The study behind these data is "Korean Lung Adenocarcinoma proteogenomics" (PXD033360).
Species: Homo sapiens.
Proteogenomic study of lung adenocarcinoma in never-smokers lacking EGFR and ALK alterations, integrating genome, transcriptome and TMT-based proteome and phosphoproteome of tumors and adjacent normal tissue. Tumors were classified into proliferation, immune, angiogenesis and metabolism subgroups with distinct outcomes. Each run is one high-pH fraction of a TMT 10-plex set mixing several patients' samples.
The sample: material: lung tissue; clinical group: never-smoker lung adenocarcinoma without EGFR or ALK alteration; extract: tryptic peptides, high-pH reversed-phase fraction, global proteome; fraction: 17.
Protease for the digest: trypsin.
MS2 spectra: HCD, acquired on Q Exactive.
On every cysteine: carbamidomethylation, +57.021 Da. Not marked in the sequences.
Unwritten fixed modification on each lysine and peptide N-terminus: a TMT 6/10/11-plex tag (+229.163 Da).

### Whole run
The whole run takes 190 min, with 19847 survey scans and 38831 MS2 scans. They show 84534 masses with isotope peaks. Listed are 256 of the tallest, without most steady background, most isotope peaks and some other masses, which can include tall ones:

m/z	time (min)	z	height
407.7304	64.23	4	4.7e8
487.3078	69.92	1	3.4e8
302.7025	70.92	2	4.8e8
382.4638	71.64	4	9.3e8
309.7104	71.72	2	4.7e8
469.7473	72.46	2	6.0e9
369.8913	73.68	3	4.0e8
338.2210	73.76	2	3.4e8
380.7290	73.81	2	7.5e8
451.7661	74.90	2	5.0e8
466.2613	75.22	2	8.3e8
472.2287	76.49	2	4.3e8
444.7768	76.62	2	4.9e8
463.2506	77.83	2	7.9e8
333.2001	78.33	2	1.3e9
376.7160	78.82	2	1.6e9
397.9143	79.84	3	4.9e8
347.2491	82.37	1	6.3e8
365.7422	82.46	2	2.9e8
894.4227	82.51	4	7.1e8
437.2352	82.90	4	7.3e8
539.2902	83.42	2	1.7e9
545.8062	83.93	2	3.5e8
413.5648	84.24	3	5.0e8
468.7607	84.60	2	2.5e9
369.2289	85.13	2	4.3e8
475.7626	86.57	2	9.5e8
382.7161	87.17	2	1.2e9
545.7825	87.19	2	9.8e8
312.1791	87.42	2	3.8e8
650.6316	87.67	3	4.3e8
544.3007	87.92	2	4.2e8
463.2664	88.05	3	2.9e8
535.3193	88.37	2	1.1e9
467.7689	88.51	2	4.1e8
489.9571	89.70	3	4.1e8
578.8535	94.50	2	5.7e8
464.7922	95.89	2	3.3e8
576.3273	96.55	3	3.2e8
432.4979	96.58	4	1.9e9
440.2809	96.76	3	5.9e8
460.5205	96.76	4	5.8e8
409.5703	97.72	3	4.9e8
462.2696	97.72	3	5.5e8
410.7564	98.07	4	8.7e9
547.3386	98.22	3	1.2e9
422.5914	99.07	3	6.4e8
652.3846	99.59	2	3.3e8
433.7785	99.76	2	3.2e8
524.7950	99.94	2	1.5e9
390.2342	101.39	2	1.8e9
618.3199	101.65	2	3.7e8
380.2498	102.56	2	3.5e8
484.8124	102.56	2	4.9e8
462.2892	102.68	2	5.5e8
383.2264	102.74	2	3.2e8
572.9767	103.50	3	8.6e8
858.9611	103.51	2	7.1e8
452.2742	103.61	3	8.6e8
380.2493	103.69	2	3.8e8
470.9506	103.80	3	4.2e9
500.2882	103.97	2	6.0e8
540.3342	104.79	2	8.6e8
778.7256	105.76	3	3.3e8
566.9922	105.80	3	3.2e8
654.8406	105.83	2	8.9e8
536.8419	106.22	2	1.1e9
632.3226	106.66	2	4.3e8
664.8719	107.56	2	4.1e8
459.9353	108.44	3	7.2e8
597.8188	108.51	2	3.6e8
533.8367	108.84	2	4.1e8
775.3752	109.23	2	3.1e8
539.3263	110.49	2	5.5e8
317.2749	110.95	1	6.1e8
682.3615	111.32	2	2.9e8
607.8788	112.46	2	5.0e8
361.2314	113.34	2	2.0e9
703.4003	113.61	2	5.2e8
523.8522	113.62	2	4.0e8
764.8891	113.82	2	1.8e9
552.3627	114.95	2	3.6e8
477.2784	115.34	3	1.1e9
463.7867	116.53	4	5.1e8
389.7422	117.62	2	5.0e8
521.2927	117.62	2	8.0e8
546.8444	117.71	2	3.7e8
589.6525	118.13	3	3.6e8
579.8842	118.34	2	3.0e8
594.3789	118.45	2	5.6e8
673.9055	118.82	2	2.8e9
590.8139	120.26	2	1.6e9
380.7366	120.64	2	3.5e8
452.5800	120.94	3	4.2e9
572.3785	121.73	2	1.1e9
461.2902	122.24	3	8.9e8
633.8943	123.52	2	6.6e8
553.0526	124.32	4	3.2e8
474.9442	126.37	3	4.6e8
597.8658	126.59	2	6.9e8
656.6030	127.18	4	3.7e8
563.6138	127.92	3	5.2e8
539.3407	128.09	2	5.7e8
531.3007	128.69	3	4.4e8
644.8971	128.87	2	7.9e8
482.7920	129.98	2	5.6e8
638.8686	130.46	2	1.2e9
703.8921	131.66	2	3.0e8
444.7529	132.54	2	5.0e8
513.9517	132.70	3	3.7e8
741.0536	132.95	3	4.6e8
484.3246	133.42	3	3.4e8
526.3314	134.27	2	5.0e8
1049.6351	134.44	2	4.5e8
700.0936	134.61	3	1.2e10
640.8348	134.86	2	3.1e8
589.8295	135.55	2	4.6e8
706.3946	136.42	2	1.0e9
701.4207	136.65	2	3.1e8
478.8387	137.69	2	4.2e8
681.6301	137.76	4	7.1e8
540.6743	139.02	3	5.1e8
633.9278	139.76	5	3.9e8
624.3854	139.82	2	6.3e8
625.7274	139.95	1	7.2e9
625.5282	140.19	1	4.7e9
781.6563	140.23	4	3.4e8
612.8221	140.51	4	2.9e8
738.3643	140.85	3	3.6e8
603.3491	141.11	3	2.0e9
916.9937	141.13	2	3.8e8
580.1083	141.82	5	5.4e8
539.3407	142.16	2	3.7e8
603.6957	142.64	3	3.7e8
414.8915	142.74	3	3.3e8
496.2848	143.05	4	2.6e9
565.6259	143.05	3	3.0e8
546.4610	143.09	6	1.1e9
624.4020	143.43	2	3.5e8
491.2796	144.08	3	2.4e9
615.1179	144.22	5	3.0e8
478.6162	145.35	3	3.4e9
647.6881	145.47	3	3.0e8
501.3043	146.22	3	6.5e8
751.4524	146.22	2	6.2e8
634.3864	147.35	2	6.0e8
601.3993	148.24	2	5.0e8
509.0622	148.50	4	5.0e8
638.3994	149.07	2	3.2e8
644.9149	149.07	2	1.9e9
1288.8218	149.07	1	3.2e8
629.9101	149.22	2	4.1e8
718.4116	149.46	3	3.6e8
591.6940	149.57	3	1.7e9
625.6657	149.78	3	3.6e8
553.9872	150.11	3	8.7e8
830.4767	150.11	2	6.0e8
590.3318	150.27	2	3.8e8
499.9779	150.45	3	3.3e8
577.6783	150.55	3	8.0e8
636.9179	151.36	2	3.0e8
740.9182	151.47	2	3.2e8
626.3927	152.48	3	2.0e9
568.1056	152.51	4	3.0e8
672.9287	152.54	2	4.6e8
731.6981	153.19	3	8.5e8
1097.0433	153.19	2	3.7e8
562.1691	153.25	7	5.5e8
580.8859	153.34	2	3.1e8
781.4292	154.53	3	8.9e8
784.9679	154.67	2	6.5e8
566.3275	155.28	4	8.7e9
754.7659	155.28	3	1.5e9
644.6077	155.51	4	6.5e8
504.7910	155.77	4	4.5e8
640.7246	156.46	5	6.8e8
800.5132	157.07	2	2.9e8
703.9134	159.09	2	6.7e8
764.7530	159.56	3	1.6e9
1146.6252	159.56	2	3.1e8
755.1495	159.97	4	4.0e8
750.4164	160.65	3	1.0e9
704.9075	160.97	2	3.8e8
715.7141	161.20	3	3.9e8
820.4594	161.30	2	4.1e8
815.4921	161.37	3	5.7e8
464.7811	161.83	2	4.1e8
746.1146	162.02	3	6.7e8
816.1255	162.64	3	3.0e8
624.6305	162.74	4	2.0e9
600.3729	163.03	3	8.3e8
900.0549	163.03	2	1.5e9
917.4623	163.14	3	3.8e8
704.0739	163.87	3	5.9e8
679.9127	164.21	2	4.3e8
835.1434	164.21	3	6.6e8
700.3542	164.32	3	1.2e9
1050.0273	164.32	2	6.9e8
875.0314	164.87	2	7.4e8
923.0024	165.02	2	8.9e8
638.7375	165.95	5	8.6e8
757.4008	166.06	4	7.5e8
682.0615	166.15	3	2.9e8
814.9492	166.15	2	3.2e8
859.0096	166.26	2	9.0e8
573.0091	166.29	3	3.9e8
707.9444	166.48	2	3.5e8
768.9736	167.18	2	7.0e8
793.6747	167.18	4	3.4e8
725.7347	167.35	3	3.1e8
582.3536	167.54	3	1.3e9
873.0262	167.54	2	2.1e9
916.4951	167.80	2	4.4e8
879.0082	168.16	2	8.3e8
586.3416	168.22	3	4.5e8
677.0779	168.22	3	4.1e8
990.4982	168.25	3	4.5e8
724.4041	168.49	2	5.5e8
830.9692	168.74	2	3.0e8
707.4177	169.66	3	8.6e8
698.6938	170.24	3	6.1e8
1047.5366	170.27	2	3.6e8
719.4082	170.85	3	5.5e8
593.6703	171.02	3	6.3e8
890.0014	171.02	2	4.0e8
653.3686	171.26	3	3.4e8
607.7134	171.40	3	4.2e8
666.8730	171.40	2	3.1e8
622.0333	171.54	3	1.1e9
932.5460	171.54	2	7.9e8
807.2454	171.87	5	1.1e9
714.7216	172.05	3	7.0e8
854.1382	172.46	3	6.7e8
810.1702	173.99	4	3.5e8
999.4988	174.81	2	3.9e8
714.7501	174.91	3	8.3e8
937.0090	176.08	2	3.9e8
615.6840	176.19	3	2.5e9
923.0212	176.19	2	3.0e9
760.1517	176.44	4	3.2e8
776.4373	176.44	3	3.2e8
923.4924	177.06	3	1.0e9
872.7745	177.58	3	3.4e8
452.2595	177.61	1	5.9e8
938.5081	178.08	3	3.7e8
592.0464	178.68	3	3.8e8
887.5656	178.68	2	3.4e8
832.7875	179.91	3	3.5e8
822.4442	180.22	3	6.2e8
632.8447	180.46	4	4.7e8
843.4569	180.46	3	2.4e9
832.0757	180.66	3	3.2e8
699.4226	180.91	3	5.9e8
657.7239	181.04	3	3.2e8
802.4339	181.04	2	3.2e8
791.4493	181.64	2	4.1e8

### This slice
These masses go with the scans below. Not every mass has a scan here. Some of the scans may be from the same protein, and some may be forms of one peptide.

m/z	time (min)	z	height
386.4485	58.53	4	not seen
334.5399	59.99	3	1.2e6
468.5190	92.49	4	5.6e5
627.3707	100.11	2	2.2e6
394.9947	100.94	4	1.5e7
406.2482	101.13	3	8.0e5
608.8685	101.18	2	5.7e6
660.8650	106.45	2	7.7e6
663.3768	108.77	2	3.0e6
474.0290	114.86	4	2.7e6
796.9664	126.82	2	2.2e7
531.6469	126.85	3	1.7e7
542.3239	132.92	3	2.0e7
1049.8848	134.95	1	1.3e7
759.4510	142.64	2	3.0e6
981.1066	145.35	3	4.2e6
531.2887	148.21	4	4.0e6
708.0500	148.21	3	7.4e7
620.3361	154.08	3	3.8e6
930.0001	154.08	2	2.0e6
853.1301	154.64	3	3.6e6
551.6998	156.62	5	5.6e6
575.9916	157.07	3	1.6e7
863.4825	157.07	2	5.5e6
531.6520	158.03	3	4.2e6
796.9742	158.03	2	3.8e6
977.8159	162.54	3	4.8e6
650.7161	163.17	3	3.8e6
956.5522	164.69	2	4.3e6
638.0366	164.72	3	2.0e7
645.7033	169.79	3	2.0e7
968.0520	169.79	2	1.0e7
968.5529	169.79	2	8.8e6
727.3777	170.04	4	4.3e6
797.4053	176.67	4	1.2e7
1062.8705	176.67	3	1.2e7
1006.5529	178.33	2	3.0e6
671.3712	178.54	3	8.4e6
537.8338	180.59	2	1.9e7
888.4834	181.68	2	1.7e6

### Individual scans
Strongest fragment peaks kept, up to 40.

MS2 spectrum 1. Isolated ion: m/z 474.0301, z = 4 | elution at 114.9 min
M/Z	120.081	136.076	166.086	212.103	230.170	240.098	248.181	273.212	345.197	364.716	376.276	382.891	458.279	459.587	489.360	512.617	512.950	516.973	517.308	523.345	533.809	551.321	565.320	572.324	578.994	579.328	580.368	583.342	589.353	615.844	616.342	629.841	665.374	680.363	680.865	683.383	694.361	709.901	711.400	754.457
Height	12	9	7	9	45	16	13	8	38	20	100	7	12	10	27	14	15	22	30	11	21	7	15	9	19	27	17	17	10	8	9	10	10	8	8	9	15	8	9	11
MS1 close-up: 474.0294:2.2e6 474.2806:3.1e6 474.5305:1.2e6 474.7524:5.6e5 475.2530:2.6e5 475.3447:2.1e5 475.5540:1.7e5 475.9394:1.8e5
Suggested sequence: DINRVYREELK
Match confidence: almost certain, 99%
Marked peaks:
376.276,y1+
489.360,y2+
533.809,y6++
583.342,y7++
516.973,y10+++
345.197,b1+
458.279,b2+
572.324,b3+
364.716,b4++
382.891,b7+++
709.901,y9-NH3++
711.400,b4-NH3+
565.320,b7-NH3++
629.841,b8-NH3++
694.361,b9-NH3++
136.076,Imm-Y
230.170,intact tag
517.308,y10+++ iso1

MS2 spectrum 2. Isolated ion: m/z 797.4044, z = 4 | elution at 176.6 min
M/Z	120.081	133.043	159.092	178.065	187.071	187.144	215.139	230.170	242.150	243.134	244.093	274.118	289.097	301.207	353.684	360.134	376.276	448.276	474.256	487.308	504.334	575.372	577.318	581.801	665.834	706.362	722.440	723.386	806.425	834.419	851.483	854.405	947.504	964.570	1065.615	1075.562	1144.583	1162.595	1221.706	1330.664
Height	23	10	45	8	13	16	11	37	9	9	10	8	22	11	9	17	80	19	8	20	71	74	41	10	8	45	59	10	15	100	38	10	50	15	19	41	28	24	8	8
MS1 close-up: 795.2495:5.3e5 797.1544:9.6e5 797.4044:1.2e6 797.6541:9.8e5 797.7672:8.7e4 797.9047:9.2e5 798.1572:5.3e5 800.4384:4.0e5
Suggested sequence: AFEEQLQSWCQAAGEGVTLEFAQK via the M+1 peak
Match confidence: almost certain, 99%
Marked peaks:
376.276,y1+
504.334,y2+
575.372,y3+
722.440,y4+
851.483,y5+
964.570,y6+
1065.615,y7+
1221.706,y9+
301.207,b1+
448.276,b2+
577.318,b3+
706.362,b4+
834.419,b5+
947.504,b6+
1075.562,b7+
1162.595,b8+
487.308,y2-NH3+
1144.583,b8-H2O+
1330.664,b9-H2O+
806.425,a5+
187.071,int(GE)
187.144,int(TL-CO)
215.139,int(TL)
242.150,int(QL)
243.134,int(LE)
244.093,int(GEG)
274.118,int(SW)
289.097,int(CQ)
360.134,int(CQA)
120.081,Imm-F
133.043,Imm-C(cam)
159.092,Imm-W
230.170,intact tag

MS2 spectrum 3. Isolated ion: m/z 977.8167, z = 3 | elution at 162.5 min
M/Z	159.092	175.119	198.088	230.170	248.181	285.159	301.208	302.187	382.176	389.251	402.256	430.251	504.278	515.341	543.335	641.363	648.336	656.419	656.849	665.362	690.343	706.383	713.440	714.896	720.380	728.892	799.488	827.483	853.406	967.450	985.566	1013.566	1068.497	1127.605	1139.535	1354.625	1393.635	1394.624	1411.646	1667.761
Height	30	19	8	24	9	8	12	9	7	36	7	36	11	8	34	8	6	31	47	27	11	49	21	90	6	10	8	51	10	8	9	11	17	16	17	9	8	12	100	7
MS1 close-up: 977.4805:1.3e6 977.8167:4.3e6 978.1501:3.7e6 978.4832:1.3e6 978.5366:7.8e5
Suggested sequence: AEILGNWNM[Oxidation]FVGSQATNYGEDLTR
Match confidence: highly likely, 90%
Marked peaks:
175.119,y1+
389.251,y3+
504.278,y4+
690.343,y6+
853.406,y7+
967.450,y8+
1068.497,y9+
1139.535,y10+
1354.625,y12+
1411.646,y13+
301.208,b1+
430.251,b2+
543.335,b3+
656.419,b4+
713.440,b5+
827.483,b6+
1013.566,b7+
1127.605,b8+
1393.635,y13-H2O+
1394.624,y13-NH3+
402.256,a2+
515.341,a3+
799.488,a6+
985.566,a7+
159.092,Imm-W
230.170,intact tag

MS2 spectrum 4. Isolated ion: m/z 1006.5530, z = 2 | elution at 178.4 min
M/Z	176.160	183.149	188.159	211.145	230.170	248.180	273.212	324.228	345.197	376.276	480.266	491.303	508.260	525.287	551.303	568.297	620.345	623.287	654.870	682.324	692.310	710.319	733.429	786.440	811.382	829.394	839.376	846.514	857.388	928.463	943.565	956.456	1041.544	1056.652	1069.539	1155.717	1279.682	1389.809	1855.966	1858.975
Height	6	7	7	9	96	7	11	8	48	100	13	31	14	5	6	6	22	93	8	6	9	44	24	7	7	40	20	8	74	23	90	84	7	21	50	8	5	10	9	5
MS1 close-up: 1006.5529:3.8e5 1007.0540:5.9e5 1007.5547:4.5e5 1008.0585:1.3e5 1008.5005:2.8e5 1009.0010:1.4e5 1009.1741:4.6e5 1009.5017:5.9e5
Suggested sequence: DYDSFVLPLLEDK
Match confidence: almost certain, 99%
Marked peaks:
376.276,y1+
491.303,y2+
620.345,y3+
733.429,y4+
846.514,y5+
943.565,y6+
1056.652,y7+
1155.717,y8+
1389.809,y10+
345.197,b1+
508.260,b2+
623.287,b3+
710.319,b4+
857.388,b5+
956.456,b6+
1069.539,b7+
1279.682,b9+
692.310,b4-H2O+
839.376,b5-H2O+
480.266,a2+
682.324,a4+
829.394,a5+
928.463,a6+
1041.544,a7+
183.149,int(LP-CO)
211.145,int(LP)
324.228,int(LPL)
568.297,int(PLLED)
230.170,intact tag

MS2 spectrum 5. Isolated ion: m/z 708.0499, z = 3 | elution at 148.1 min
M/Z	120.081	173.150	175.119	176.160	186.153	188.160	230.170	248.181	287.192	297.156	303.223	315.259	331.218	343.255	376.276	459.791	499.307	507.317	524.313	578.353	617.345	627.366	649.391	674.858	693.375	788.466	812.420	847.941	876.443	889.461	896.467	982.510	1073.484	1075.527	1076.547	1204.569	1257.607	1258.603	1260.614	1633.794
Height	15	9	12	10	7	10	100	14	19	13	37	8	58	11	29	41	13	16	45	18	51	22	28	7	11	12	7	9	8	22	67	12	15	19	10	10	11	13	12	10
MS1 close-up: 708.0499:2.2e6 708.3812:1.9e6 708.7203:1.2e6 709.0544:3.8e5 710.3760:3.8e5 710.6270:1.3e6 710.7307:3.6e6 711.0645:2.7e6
Suggested sequence: TPAQFDADELRAAMK
Match confidence: almost certain, 99%
Marked peaks:
376.276,y1+
507.317,y2+
578.353,y3+
649.391,y4+
459.791,y6++
524.313,y7++
617.345,y9++
674.858,y10++
812.420,y12++
847.941,y13++
896.467,y14++
331.218,b1+
499.307,b3+
627.366,b4+
889.461,b6+
1075.527,b8+
1204.569,b9+
788.466,y5-NH3+
303.223,a1+
297.156,int(PAQ)
120.081,Imm-F
230.170,intact tag

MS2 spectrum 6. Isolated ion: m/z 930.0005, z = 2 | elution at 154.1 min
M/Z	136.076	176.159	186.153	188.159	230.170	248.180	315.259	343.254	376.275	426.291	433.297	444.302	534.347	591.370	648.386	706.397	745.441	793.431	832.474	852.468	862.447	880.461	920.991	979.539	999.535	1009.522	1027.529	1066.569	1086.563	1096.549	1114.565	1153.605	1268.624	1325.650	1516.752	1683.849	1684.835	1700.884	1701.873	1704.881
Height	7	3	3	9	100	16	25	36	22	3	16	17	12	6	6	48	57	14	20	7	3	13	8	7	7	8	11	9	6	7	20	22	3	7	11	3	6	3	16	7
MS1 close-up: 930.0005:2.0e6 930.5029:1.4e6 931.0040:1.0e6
Suggested sequence: LTFDSSFSPNTGK
Match confidence: almost certain, 99%
Marked peaks:
376.275,y1+
433.297,y2+
534.347,y3+
648.386,y4+
745.441,y5+
832.474,y6+
979.539,y7+
1066.569,y8+
1153.605,y9+
1268.624,y10+
1516.752,y12+
343.254,b1+
444.302,b2+
591.370,b3+
706.397,b4+
793.431,b5+
880.461,b6+
1027.529,b7+
1114.565,b8+
1325.650,b10+
426.291,b2-H2O+
862.447,b6-H2O+
1009.522,b7-H2O+
1096.549,b8-H2O+
315.259,a1+
852.468,a6+
999.535,a7+
1086.563,a8+
920.991,precursor-H2O++
230.170,intact tag

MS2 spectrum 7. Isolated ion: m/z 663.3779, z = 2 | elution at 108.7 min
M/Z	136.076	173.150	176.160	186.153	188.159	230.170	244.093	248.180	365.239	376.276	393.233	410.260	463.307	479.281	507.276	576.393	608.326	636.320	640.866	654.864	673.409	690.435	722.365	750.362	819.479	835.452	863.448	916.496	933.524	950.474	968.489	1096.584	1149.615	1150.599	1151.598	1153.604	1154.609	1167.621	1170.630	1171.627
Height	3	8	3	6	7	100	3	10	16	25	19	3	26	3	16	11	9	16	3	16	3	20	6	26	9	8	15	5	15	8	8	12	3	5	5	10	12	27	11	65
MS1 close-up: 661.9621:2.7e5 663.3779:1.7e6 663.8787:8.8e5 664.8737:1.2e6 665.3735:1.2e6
Suggested sequence: YNENLSK
Match confidence: almost certain, 99%
Marked peaks:
376.276,y1+
463.307,y2+
576.393,y3+
690.435,y4+
819.479,y5+
933.524,y6+
393.233,b1+
507.276,b2+
636.320,b3+
750.362,b4+
863.448,b5+
950.474,b6+
673.409,y4-NH3+
916.496,y6-NH3+
365.239,a1+
479.281,a2+
608.326,a3+
722.365,a4+
835.452,a5+
654.864,precursor-NH3++
244.093,int(NE)
136.076,Imm-Y
230.170,intact tag

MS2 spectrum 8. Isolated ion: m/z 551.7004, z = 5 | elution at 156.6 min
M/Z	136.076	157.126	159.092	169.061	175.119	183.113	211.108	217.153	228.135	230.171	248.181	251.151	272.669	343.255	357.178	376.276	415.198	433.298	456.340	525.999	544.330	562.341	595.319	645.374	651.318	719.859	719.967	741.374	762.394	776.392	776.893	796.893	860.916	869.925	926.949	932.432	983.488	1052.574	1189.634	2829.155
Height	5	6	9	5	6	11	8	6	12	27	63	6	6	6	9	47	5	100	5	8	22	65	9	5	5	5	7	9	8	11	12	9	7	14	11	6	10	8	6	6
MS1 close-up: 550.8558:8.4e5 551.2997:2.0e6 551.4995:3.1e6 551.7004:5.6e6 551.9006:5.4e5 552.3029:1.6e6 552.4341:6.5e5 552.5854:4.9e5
Suggested sequence: LNEQYEHASIHLWDLLEGK via the M+1 peak
Match confidence: highly likely, 90%
Marked peaks:
376.276,y1+
433.298,y2+
217.153,y2++
562.341,y3+
343.255,b1+
651.318,b9++
776.392,b11++
983.488,b14++
544.330,y3-H2O+
272.669,y3-H2O++
251.151,int(IH)
415.198,int(LWD)
136.076,Imm-Y
159.092,Imm-W
230.171,intact tag
776.893,b11++ iso1

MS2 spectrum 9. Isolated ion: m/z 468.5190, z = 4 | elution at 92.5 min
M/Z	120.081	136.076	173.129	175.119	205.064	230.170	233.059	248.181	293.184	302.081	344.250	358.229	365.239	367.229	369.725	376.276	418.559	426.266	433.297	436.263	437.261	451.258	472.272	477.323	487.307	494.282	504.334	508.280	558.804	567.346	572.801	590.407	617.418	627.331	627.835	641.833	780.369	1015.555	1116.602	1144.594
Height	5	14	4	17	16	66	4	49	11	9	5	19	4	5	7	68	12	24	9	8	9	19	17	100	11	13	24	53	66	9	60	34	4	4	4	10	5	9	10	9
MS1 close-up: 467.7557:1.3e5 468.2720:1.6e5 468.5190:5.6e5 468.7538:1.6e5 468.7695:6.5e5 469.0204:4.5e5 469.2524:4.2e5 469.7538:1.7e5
Suggested sequence: RGPPTYNEHITK
Match confidence: almost certain, 99%
Marked peaks:
376.276,y1+
477.323,y2+
590.407,y3+
369.725,b5++
451.258,b6++
1015.555,b7+
508.280,b7++
1144.594,b8+
572.801,b8++
558.804,y7-NH3++
426.266,b2-NH3+
1116.602,a8+
136.076,Imm-Y
230.170,intact tag

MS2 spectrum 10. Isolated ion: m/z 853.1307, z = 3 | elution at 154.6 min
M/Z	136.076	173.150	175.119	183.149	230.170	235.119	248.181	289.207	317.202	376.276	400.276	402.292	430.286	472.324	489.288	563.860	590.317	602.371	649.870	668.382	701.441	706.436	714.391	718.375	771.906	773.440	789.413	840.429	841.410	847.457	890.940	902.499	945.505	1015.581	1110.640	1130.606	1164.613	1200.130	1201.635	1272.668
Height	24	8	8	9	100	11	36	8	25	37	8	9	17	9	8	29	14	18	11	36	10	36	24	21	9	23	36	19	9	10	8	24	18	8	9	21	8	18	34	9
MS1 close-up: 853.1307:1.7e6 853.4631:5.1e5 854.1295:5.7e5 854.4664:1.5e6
Suggested sequence: SLCQAILDETKGDYEK
Match confidence: almost certain, 99%
Marked peaks:
376.276,y1+
668.382,y3+
840.429,y5+
649.870,y7++
714.391,y8++
771.906,y9++
317.202,b1+
430.286,b2+
590.317,b3+
718.375,b4+
789.413,b5+
902.499,b6+
1015.581,b7+
1130.606,b8+
945.505,b13++
289.207,a1+
402.292,a2+
847.457,precursor-NH3+++
136.076,Imm-Y
230.170,intact tag

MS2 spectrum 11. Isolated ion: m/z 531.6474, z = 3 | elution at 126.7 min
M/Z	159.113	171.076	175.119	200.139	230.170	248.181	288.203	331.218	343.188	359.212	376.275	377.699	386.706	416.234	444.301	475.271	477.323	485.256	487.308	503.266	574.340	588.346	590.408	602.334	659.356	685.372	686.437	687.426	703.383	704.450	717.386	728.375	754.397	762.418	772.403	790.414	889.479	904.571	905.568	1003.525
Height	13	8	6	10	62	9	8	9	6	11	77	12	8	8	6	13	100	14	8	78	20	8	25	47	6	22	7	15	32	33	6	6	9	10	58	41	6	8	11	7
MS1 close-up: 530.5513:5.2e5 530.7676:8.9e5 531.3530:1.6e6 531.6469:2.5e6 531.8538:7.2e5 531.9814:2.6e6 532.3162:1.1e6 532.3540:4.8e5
Suggested sequence: EGSVTSVNLTK
Match confidence: almost certain, 99%
Marked peaks:
376.275,y1+
477.323,y2+
590.408,y3+
704.450,y4+
359.212,b1+
416.234,b2+
503.266,b3+
602.334,b4+
703.383,b5+
790.414,b6+
889.479,b7+
1003.525,b8+
686.437,y4-H2O+
687.426,y4-NH3+
485.256,b3-H2O+
685.372,b5-H2O+
772.403,b6-H2O+
331.218,a1+
475.271,a3+
574.340,a4+
762.418,a6+
230.170,intact tag

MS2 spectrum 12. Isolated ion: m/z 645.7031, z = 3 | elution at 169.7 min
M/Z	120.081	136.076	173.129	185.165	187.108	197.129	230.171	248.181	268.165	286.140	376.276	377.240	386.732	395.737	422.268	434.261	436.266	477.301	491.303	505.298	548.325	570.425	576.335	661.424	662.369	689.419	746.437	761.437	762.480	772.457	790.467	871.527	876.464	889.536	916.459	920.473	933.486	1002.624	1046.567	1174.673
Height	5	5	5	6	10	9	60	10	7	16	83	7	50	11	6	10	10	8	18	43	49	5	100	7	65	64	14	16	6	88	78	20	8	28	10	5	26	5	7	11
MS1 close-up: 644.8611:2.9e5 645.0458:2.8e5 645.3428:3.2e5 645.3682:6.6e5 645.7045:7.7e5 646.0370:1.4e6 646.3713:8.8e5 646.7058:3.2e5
Suggested sequence: FGAALTVLGDVNGDK
Match confidence: almost certain, 99%
Marked peaks:
376.276,y1+
491.303,y2+
548.325,y3+
662.369,y4+
761.437,y5+
876.464,y6+
933.486,y7+
1046.567,y8+
377.240,b1+
434.261,b2+
505.298,b3+
576.335,b4+
689.419,b5+
790.467,b6+
889.536,b7+
1002.624,b8+
1174.673,b10+
916.459,y7-NH3+
772.457,b6-H2O+
871.527,b7-H2O+
477.301,a3+
661.424,a5+
286.140,int(LGD)
120.081,Imm-F
230.171,intact tag

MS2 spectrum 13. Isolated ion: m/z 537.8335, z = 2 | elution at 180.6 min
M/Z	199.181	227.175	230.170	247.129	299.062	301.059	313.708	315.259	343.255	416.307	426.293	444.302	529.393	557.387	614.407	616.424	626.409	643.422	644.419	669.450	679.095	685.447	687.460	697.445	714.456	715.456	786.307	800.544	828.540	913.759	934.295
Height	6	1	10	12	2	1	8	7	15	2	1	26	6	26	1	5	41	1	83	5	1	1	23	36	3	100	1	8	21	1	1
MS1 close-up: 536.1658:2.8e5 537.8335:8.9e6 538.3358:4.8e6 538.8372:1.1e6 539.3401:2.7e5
Suggested sequence: LTLSALLD
Match confidence: more likely than not, 75%
Runners-up: LTLSALID, less likely, 20%
Marked peaks (best match):
247.129,y2+
343.255,b1+
444.302,b2+
557.387,b3+
644.419,b4+
715.456,b5+
828.540,b6+
426.293,b2-H2O+
626.409,b4-H2O+
697.445,b5-H2O+
315.259,a1+
416.307,a2+
529.393,a3+
616.424,a4+
687.460,a5+
800.544,a6+
199.181,int(LL-CO)
227.175,int(LL)
230.170,intact tag

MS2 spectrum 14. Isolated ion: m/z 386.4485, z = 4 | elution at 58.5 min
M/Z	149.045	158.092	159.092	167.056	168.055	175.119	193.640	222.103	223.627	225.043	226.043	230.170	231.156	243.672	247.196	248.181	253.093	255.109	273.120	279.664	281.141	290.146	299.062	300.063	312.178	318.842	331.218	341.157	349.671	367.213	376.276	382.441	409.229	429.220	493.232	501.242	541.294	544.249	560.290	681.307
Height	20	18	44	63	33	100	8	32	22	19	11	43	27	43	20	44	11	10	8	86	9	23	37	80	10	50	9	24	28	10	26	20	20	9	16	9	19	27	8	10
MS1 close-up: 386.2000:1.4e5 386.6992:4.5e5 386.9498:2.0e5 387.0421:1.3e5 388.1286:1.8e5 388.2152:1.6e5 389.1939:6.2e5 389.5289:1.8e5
Suggested sequence: RGDTWHDRDR
Match confidence: almost certain, 99%
Marked peaks:
175.119,y1+
290.146,y2+
223.627,y3++
281.141,y4++
349.671,y5++
493.232,y7++
193.640,b1++
279.664,b3++
158.092,y1-NH3+
273.120,y2-NH3+
429.220,y3-NH3+
544.249,y4-NH3+
681.307,y5-NH3+
341.157,y5-NH3++
541.294,b3-NH3+
253.093,int(HD)
159.092,Imm-W
230.170,intact tag

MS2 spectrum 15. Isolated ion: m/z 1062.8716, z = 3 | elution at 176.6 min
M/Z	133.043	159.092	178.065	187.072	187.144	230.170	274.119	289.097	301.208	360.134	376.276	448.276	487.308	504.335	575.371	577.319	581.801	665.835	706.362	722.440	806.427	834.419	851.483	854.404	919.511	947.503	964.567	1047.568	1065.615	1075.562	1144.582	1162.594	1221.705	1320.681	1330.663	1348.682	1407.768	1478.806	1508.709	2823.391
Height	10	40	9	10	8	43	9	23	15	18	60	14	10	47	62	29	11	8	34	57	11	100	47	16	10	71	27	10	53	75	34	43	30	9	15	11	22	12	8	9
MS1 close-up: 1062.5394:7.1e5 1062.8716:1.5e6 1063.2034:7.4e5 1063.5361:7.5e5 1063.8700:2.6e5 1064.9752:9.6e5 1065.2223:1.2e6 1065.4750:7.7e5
Suggested sequence: AFEEQLQSWCQAAGEGVTLEFAQK via the M+1 peak
Match confidence: almost certain, 99%
Marked peaks:
376.276,y1+
504.335,y2+
575.371,y3+
722.440,y4+
851.483,y5+
964.567,y6+
1065.615,y7+
1221.705,y9+
1407.768,y11+
1478.806,y12+
301.208,b1+
448.276,b2+
577.319,b3+
706.362,b4+
834.419,b5+
947.503,b6+
1075.562,b7+
1162.594,b8+
1348.682,b9+
1508.709,b10+
487.308,y2-NH3+
1144.582,b8-H2O+
1330.663,b9-H2O+
806.427,a5+
919.511,a6+
1047.568,a7+
1320.681,a9+
187.072,int(GE)
274.119,int(SW)
289.097,int(CQ)
360.134,int(CQA)
133.043,Imm-C(cam)
159.092,Imm-W
230.170,intact tag

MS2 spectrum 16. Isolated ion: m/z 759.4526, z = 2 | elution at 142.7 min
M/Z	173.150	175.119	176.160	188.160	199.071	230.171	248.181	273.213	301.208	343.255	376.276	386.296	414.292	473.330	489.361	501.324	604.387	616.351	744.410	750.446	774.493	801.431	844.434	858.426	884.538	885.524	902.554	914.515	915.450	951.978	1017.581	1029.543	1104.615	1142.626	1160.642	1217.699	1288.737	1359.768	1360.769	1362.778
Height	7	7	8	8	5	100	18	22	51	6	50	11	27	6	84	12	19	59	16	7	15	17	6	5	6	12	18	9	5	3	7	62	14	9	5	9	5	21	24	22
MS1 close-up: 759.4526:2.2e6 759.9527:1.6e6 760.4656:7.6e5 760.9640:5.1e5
Suggested sequence: ALSDQGLDIK
Match confidence: almost certain, 99%
Marked peaks:
376.276,y1+
489.361,y2+
604.387,y3+
774.493,y5+
902.554,y6+
1017.581,y7+
1104.615,y8+
1217.699,y9+
301.208,b1+
414.292,b2+
501.324,b3+
616.351,b4+
744.410,b5+
801.431,b6+
914.515,b7+
1029.543,b8+
1142.626,b9+
884.538,y6-H2O+
885.524,y6-NH3+
273.213,a1+
386.296,a2+
473.330,a3+
750.446,precursor-H2O++
230.171,intact tag

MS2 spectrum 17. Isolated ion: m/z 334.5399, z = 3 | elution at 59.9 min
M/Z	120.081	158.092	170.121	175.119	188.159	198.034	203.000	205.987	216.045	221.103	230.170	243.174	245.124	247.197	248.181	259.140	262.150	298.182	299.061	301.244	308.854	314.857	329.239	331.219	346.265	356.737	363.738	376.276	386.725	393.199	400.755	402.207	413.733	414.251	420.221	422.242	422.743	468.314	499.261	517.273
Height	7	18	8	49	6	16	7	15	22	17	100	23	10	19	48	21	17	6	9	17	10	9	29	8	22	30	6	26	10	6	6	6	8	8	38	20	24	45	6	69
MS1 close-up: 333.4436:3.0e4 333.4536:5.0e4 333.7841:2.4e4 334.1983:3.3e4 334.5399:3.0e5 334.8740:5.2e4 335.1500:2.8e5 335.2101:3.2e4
Suggested sequence: VRPSASR
Match confidence: highly likely, 95%
Marked peaks:
175.119,y1+
262.150,y2+
420.221,y4+
517.273,y5+
259.140,y5++
329.239,b1+
243.174,b2++
414.251,b6++
158.092,y1-NH3+
245.124,y2-NH3+
402.207,y4-H2O+
499.261,y5-H2O+
468.314,b2-NH3+
301.244,a1+
230.170,intact tag

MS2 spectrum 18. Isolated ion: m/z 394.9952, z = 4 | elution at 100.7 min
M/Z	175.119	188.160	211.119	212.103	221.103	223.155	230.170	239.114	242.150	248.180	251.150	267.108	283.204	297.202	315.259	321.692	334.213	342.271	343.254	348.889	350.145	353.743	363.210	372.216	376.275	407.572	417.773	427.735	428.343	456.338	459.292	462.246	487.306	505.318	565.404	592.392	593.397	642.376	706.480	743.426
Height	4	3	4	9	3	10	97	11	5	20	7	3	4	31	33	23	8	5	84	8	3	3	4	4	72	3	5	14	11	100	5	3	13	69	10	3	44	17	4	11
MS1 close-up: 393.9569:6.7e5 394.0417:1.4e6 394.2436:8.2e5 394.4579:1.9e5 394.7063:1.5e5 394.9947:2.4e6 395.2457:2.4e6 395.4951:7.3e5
Suggested sequence: ILHIQTHEK
Match confidence: almost certain, 99%
Marked peaks:
376.275,y1+
505.318,y2+
642.376,y3+
321.692,y3++
743.426,y4+
372.216,y4++
343.254,b1+
456.338,b2+
593.397,b3+
297.202,b3++
706.480,b4+
353.743,b4++
417.773,b5++
487.306,y2-H2O+
363.210,y4-H2O++
427.735,y5-NH3++
459.292,b6-H2O++
315.259,a1+
428.343,a2+
565.404,a3+
211.119,int(TH-CO)
221.103,int(TH-H2O)
223.155,int(LH-CO)
239.114,int(TH)
242.150,int(IQ)
251.150,int(LH)
267.108,int(HE)
230.170,intact tag

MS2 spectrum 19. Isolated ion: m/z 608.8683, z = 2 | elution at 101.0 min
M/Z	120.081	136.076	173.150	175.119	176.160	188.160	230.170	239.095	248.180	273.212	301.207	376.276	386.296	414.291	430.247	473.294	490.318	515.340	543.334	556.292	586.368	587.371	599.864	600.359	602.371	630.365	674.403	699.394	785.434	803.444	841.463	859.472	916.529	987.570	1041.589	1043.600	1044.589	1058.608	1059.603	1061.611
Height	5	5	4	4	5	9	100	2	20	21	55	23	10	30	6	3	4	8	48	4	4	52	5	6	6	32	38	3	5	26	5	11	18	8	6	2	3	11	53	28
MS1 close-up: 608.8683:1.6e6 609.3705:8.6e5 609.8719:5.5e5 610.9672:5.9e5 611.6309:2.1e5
Suggested sequence: AIESPNK
Match confidence: almost certain, 99%
Marked peaks:
376.276,y1+
490.318,y2+
587.371,y3+
674.403,y4+
803.444,y5+
916.529,y6+
301.207,b1+
414.291,b2+
543.334,b3+
630.365,b4+
841.463,b6+
473.294,y2-NH3+
785.434,y5-H2O+
273.212,a1+
386.296,a2+
515.340,a3+
602.371,a4+
599.864,precursor-H2O++
600.359,precursor-NH3++
230.170,intact tag

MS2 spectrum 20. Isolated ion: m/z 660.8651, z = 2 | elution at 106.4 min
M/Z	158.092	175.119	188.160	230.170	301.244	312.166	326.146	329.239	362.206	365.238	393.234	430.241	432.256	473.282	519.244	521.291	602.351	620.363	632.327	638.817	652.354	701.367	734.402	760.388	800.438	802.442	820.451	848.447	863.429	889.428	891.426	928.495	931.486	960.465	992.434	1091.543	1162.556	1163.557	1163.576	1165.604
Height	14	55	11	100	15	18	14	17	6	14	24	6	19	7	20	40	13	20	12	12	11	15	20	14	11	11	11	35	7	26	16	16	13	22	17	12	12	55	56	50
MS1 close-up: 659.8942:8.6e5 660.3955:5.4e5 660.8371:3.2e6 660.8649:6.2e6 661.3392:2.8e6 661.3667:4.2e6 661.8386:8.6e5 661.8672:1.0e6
Suggested sequence: YQVNNLGQR
Match confidence: almost certain, 99%
Marked peaks:
175.119,y1+
473.282,y4+
701.367,y6+
800.438,y7+
928.495,y8+
393.234,b1+
521.291,b2+
620.363,b3+
734.402,b4+
848.447,b5+
158.092,y1-NH3+
602.351,b3-H2O+
365.238,a1+
820.451,a5+
652.354,precursor-NH3++
230.170,intact tag

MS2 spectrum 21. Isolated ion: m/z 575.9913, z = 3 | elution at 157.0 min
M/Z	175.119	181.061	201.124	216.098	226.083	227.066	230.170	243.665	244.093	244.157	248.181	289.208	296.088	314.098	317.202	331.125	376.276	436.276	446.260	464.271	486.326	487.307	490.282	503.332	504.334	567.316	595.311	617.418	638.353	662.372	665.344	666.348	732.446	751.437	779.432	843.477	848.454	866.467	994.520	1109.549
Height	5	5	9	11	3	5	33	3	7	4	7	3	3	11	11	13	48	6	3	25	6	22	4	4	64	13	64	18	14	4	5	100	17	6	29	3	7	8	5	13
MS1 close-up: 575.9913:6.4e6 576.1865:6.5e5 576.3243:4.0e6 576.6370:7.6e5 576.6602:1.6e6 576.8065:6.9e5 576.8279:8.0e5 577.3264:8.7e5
Suggested sequence: SFMALSQDIQK
Match confidence: almost certain, 99%
Marked peaks:
376.276,y1+
504.334,y2+
617.418,y3+
732.446,y4+
317.202,b1+
464.271,b2+
595.311,b3+
666.348,b4+
779.432,b5+
866.467,b6+
994.520,b7+
1109.549,b8+
486.326,y2-H2O+
487.307,y2-NH3+
244.157,y2-NH3++
843.477,y5-NH3+
446.260,b2-H2O+
848.454,b6-H2O+
289.208,a1+
436.276,a2+
567.316,a3+
638.353,a4+
751.437,a5+
201.124,int(LS)
216.098,int(SQ)
244.093,int(QD)
331.125,int(SQD)
230.170,intact tag

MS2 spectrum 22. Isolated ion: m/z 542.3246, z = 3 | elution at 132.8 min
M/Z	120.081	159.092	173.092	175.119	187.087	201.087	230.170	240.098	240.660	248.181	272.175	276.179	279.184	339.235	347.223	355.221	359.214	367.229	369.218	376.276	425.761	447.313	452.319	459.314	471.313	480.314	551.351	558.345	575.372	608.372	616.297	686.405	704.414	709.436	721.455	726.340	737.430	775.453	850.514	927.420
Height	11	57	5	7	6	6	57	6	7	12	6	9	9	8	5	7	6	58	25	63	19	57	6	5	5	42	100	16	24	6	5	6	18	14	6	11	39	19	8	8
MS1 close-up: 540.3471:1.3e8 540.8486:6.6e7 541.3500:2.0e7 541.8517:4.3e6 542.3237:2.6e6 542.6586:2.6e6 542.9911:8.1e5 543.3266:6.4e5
Suggested sequence: HIAWLAEQAK
Match confidence: almost certain, 99%
Marked peaks:
376.276,y1+
447.313,y2+
575.372,y3+
704.414,y4+
775.453,y5+
367.229,b1+
480.314,b2+
240.660,b2++
551.351,b3+
276.179,b3++
737.430,b4+
369.218,b4++
850.514,b5+
425.761,b5++
558.345,y3-NH3+
686.405,y4-H2O+
339.235,a1+
452.319,a2+
709.436,a4+
173.092,int(AE-CO)
201.087,int(AE)
159.092,Imm-W
230.170,intact tag

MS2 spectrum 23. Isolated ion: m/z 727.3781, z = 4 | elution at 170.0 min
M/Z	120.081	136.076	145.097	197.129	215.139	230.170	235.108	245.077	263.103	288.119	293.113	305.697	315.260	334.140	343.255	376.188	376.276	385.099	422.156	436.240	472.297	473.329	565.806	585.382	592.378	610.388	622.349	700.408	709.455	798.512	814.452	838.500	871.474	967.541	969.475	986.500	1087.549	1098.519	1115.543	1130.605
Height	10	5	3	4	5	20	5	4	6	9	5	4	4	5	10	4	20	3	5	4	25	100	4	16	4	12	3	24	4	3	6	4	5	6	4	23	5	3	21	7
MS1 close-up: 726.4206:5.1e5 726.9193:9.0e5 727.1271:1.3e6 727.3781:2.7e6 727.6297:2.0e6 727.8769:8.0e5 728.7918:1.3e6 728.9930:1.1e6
Suggested sequence: IEIDNGDELTADFLYEEVHPK via the M+1 peak
Match confidence: almost certain, 99%
Marked peaks:
376.276,y1+
473.329,y2+
610.388,y3+
305.697,y3++
709.455,y4+
838.500,y5+
967.541,y6+
1130.605,y7+
565.806,y7++
622.349,y8++
343.255,b1+
472.297,b2+
585.382,b3+
700.408,b4+
814.452,b5+
871.474,b6+
986.500,b7+
1115.543,b8+
592.378,y3-H2O+
969.475,b7-NH3+
1098.519,b8-NH3+
315.260,a1+
1087.549,a8+
197.129,int(LT-H2O)
215.139,int(LT)
235.108,int(DF-CO)
245.077,int(DE)
263.103,int(DF)
288.119,int(TAD)
293.113,int(YE)
334.140,int(ADF)
376.188,int(DFL)
422.156,int(YEE)
120.081,Imm-F
136.076,Imm-Y
230.170,intact tag

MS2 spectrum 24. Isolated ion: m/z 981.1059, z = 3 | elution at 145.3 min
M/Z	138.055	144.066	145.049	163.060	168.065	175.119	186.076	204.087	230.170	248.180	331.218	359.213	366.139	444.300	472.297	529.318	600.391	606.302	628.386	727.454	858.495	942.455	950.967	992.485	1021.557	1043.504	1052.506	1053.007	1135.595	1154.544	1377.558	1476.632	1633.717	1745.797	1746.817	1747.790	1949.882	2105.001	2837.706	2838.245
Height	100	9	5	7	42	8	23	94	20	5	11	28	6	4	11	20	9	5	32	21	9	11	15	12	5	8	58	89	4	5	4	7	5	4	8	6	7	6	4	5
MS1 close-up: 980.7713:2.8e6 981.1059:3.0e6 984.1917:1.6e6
Suggested sequence: ELGVVMYNCSCLAR, glycosylated (about 1038 Da of glycan, composition uncertain), taking the precursor as the M+2 isotope peak
Match confidence: highly likely, 90%
Marked peaks:
175.119,y1+
606.302,y5+
359.213,b1+
472.297,b2+
529.318,b3+
628.386,b4+
727.454,b5+
858.495,b6+
1021.557,b7+
1135.595,b8+
331.218,a1+
444.300,a2+
600.391,a4+
138.055,ox HexNAc fragment
144.066,ox HexNAc fragment
168.065,ox HexNAc-2H2O
186.076,ox HexNAc-H2O
204.087,ox HexNAc
366.139,ox HexHexNAc
950.967,Y0++
1052.506,Y1++
230.170,intact tag
1053.007,Y1++ iso1

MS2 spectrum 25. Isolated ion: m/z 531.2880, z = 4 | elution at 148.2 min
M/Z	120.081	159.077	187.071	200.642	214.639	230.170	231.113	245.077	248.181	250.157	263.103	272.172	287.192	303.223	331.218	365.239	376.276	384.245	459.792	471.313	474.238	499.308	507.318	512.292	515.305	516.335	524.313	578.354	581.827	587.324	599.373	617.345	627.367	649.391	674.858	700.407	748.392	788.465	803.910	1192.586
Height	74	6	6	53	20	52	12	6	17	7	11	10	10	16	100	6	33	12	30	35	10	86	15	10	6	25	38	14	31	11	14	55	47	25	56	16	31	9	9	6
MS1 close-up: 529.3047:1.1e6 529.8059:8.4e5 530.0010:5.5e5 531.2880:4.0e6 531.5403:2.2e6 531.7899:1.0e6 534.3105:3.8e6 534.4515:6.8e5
The same neutral mass as scan 5, in a different charge state and at about the same time. Recurring here: that scan's y1+, y2+, y3+, y4+, y6++, y7++, y9++ and y10++.
Suggested sequence: TPAQFDADELRAAMK
Match confidence: almost certain, 99%
Marked peaks:
376.276,y1+
507.318,y2+
578.354,y3+
649.391,y4+
459.792,y6++
524.313,y7++
581.827,y8++
617.345,y9++
674.858,y10++
748.392,y11++
331.218,b1+
499.308,b3+
627.367,b4+
788.465,y5-NH3+
515.305,y7-H2O++
803.910,y12-NH3++
303.223,a1+
471.313,a3+
599.373,a4+
159.077,int(DA-CO)
187.071,int(DA)
245.077,int(DE)
263.103,int(FD)
120.081,Imm-F
230.170,intact tag

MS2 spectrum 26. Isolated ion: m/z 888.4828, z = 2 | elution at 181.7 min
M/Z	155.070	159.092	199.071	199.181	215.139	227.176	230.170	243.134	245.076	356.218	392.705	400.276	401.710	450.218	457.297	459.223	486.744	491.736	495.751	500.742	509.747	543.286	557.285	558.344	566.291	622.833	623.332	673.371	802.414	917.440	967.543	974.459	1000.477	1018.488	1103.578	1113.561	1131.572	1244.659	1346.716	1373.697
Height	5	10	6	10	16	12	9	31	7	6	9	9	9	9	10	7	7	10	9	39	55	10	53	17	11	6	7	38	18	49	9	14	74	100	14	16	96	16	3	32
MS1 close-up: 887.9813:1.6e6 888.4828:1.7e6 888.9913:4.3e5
Suggested sequence: GLGTDEDTLIEILAS
Match confidence: highly likely, 90%
Marked peaks:
1103.578,y10+
400.276,b2+
457.297,b3+
558.344,b4+
673.371,b5+
802.414,b6+
917.440,b7+
1018.488,b8+
1131.572,b9+
1244.659,b10+
1373.697,b11+
1000.477,b8-H2O+
1113.561,b9-H2O+
199.181,int(LI-CO)
215.139,int(TL)
227.176,int(LI)
243.134,int(IE)
245.076,int(DE)
356.218,int(LIE)
230.170,intact tag

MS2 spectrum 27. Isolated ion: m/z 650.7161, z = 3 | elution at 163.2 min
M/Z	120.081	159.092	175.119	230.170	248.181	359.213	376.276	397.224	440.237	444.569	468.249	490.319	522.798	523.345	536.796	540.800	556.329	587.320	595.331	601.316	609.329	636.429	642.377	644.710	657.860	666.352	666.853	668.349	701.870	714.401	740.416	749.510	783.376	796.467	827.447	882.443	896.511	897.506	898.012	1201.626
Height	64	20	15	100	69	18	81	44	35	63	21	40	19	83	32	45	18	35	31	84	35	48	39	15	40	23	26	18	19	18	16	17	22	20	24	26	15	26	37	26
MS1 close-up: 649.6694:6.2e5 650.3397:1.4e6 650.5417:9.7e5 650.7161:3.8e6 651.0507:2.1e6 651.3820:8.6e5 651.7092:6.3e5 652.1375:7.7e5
Suggested sequence: EIRESVEELLFK
Match confidence: almost certain, 99%
Marked peaks:
376.276,y1+
523.345,y2+
636.429,y3+
749.510,y4+
796.467,y11++
359.213,b1+
536.796,b7++
1201.626,b8+
601.316,b8++
657.860,b9++
714.401,b10++
740.416,b4-NH3+
827.447,b5-NH3+
644.710,precursor-H2O+++
120.081,Imm-F
230.170,intact tag

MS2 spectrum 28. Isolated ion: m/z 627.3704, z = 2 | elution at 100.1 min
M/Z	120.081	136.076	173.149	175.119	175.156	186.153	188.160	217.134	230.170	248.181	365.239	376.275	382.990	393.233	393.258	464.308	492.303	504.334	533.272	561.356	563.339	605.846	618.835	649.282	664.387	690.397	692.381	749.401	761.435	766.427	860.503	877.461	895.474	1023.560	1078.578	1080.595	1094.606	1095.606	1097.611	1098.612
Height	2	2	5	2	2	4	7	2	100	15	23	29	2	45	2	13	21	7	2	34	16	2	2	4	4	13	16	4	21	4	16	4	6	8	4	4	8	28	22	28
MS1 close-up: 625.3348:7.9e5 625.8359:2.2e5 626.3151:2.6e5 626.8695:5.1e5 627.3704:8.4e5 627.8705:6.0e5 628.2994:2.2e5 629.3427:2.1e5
Suggested sequence: YVAEGQK via the M+1 peak
Match confidence: almost certain, 99%
Marked peaks:
376.275,y1+
504.334,y2+
561.356,y3+
690.397,y4+
761.435,y5+
860.503,y6+
393.233,b1+
492.303,b2+
563.339,b3+
692.381,b4+
749.401,b5+
877.461,b6+
365.239,a1+
464.308,a2+
664.387,a4+
136.076,Imm-Y
230.170,intact tag

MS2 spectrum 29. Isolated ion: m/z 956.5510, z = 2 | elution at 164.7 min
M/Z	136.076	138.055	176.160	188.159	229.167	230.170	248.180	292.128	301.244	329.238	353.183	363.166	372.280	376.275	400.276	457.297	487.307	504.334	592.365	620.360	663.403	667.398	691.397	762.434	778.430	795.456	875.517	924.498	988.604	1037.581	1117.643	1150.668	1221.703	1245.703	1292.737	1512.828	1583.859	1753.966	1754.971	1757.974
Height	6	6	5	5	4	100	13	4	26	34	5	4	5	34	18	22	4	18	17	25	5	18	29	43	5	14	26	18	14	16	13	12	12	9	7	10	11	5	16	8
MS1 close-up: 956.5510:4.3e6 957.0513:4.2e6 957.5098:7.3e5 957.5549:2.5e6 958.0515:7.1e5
Suggested sequence: VAGYAALLEQYQK
Match confidence: almost certain, 99%
Marked peaks:
376.275,y1+
504.334,y2+
667.398,y3+
795.456,y4+
924.498,y5+
1037.581,y6+
1150.668,y7+
1221.703,y8+
1292.737,y9+
1512.828,y11+
1583.859,y12+
329.238,b1+
400.276,b2+
457.297,b3+
620.360,b4+
691.397,b5+
762.434,b6+
875.517,b7+
988.604,b8+
1117.643,b9+
1245.703,b10+
487.307,y2-NH3+
778.430,y4-NH3+
301.244,a1+
372.280,a2+
592.365,a4+
663.403,a5+
292.128,int(QY)
363.166,int(AGYA)
136.076,Imm-Y
230.170,intact tag

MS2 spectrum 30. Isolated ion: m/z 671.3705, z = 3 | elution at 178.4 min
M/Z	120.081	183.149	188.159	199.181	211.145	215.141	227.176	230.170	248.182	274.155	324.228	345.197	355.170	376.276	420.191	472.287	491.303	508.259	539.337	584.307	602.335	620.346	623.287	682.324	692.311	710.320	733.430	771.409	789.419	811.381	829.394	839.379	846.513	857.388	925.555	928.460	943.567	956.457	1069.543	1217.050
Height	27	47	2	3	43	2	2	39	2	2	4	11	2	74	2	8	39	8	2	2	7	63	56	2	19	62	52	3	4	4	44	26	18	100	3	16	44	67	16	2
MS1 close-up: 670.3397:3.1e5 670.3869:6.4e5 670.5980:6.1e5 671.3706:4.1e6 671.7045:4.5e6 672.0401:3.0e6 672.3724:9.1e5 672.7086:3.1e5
The same neutral mass as scan 4, at another charge and at about the same time. Recurring here: that scan's b6+, b7+, y1+, y2+, y3+, y4+, y5+ and y6+.
Suggested sequence: DYDSFVLPLLEDK
Match confidence: almost certain, 99%
Marked peaks:
376.276,y1+
491.303,y2+
620.346,y3+
733.430,y4+
846.513,y5+
943.567,y6+
472.287,y6++
345.197,b1+
508.259,b2+
623.287,b3+
710.320,b4+
857.388,b5+
956.457,b6+
1069.543,b7+
602.335,y3-H2O+
925.555,y6-H2O+
692.311,b4-H2O+
839.379,b5-H2O+
682.324,a4+
829.394,a5+
928.460,a6+
183.149,int(LP-CO)
199.181,int(LL-CO)
211.145,int(LP)
227.176,int(LL)
324.228,int(LPL)
120.081,Imm-F
230.170,intact tag

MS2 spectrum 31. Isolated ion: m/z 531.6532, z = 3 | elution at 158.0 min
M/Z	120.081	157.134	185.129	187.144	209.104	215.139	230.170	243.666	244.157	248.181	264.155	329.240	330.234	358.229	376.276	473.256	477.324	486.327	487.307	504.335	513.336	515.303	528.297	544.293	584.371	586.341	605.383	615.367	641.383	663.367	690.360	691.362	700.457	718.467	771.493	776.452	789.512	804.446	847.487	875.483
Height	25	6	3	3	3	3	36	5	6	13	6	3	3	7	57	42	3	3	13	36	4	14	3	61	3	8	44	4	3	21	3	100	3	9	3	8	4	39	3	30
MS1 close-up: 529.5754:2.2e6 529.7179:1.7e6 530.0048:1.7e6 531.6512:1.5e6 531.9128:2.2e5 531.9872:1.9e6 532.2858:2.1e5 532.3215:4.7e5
Suggested sequence: QDAFLALTQK
Match confidence: almost certain, 99%
Marked peaks:
376.276,y1+
504.335,y2+
605.383,y3+
718.467,y4+
789.512,y5+
358.229,b1+
473.256,b2+
544.293,b3+
691.362,b4+
804.446,b5+
875.483,b6+
486.327,y2-H2O+
487.307,y2-NH3+
244.157,y2-NH3++
700.457,y4-H2O+
771.493,y5-H2O+
330.234,a1+
663.367,a4+
776.452,a5+
847.487,a6+
157.134,int(LA-CO)
185.129,int(LA)
187.144,int(LT-CO)
215.139,int(LT)
120.081,Imm-F
230.170,intact tag

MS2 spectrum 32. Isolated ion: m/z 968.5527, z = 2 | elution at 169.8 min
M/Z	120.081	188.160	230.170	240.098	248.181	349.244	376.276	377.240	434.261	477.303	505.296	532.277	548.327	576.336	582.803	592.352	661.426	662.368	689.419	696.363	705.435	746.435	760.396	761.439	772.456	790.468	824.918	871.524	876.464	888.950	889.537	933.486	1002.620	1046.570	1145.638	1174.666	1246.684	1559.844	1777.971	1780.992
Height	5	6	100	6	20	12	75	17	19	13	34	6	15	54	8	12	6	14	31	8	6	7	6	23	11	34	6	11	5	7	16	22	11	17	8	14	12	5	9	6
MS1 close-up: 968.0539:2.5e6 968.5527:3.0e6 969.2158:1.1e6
Suggested sequence: FGAALTVLGDVNGDK via the M+1 peak
Match confidence: almost certain, 99%
Marked peaks:
376.276,y1+
548.327,y3+
662.368,y4+
761.439,y5+
876.464,y6+
933.486,y7+
1046.570,y8+
1145.638,y9+
1246.684,y10+
377.240,b1+
434.261,b2+
505.296,b3+
576.336,b4+
689.419,b5+
790.468,b6+
889.537,b7+
1002.620,b8+
1174.666,b10+
772.456,b6-H2O+
871.524,b7-H2O+
349.244,a1+
477.303,a3+
661.426,a5+
120.081,Imm-F
230.170,intact tag

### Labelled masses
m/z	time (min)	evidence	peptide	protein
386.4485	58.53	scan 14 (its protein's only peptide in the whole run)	RGDTWHDRDR	NXF1 (rests on one peptide)
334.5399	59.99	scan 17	VRPSASR	PALLD
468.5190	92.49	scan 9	RGPPTYNEHITK	CIT
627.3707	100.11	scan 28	YVAEGQK via the M+1 peak	ITGAX
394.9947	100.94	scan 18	ILHIQTHEK	RIGI
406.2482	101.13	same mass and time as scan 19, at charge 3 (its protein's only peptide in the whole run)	AIESPNK	REEP5 (rests on one peptide)
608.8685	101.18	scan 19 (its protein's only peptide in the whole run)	AIESPNK	REEP5 (rests on one peptide)
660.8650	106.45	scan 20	YQVNNLGQR	ITGAX
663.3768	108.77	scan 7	YNENLSK	CIT
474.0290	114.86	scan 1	DINRVYREELK	ANXA1
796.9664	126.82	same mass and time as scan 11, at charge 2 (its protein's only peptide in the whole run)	EGSVTSVNLTK	ACY1 (rests on one peptide)
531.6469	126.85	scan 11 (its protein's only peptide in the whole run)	EGSVTSVNLTK	ACY1 (rests on one peptide)
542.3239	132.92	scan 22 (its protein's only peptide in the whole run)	HIAWLAEQAK	SNTB2 (rests on one peptide)
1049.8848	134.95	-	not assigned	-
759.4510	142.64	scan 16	ALSDQGLDIK	PALLD
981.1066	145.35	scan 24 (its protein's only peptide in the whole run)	ELGVVMYNCSCLAR carrying about 1038 Da of N-glycan of unsettled composition, taking the precursor as the M+2 isotope peak	PLD3 (rests on one peptide)
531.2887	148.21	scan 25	TPAQFDADELRAAMK	ANXA1
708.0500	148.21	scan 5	TPAQFDADELRAAMK	ANXA1
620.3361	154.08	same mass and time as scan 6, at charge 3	LTFDSSFSPNTGK	VDAC1
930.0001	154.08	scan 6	LTFDSSFSPNTGK	VDAC1
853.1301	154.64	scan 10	SLCQAILDETKGDYEK	ANXA1
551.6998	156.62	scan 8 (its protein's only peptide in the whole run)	LNEQYEHASIHLWDLLEGK via the M+1 peak	CAPRIN1 (rests on one peptide)
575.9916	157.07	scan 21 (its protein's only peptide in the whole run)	SFMALSQDIQK	CAPRIN1 (rests on one peptide)
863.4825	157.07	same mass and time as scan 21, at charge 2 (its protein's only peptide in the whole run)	SFMALSQDIQK	CAPRIN1 (rests on one peptide)
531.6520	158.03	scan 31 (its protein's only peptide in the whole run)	QDAFLALTQK	LARS2 (rests on one peptide)
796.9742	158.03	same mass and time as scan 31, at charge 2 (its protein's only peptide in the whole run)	QDAFLALTQK	LARS2 (rests on one peptide)
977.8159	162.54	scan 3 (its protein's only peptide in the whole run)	AEILGNWNM[Oxidation]FVGSQATNYGEDLTR	RCN3 (rests on one peptide)
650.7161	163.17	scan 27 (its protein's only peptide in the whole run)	EIRESVEELLFK	DYNC2H1 (rests on one peptide)
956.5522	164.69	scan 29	VAGYAALLEQYQK	NAPA
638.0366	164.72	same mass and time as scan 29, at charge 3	VAGYAALLEQYQK	NAPA
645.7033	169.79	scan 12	FGAALTVLGDVNGDK	ITGAX (or a close relative)
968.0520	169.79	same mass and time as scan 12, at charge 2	FGAALTVLGDVNGDK	ITGAX (or a close relative)
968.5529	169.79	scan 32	FGAALTVLGDVNGDK via the M+1 peak	ITGAX (or a close relative)
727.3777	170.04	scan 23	IEIDNGDELTADFLYEEVHPK via the M+1 peak	TWF1
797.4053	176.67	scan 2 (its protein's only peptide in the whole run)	AFEEQLQSWCQAAGEGVTLEFAQK via the M+1 peak	ACY1 (rests on one peptide)
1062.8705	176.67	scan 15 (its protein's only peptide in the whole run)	AFEEQLQSWCQAAGEGVTLEFAQK via the M+1 peak	ACY1 (rests on one peptide)
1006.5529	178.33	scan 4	DYDSFVLPLLEDK	TWF1
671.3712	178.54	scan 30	DYDSFVLPLLEDK	TWF1
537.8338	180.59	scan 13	LTLSALLD (I or L uncertain)	VDAC1 (or a close relative)
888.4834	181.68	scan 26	GLGTDEDTLIEILAS	ANXA1

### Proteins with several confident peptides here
- Scans 1, 5, 10, 25 and 26: 4 peptides of Annexin A1 (ANXA1, P04083). These scans cover residues 114-143, 151-161 and 322-337 of its 346 residues.
- Scans 2, 11 and 15: 2 peptides of Aminoacylase-1 (ACY1, Q03154). These scans cover residues 245-255 and 285-308 of its 408 residues.
- Scans 4, 23 and 30: 2 peptides of Twinfilin-1 (TWF1, Q12792). These scans cover residues 52-64 and 295-315 of its 350 residues.
- Scans 6 and 13: 2 peptides of Non-selective voltage-gated ion channel VDAC1 (VDAC1, P21796). These scans cover residues 97-109 and 257-264 of its 283 residues. 1 of the peptides could also come from a close relative.
- Scans 7 and 9: 2 peptides of Citron Rho-interacting kinase (CIT, O14578). These scans cover residues 1715-1721 and 1924-1935 of its 2027 residues.
- Scans 8 and 21: 2 peptides of Caprin-1 (CAPRIN1, Q14444). These scans cover residues 115-125 and 203-221 of its 709 residues.
- Scans 12, 20, 28 and 32: 3 peptides of Integrin alpha-X (ITGAX, P20702). These scans cover residues 521-535, 831-837 and 955-963 of its 1163 residues. 1 of the peptides could also come from a close relative.
- Scans 16 and 17: 2 peptides of Palladin (PALLD, Q8WX93). These scans cover residues 1341-1347 and 1350-1359 of its 1383 residues.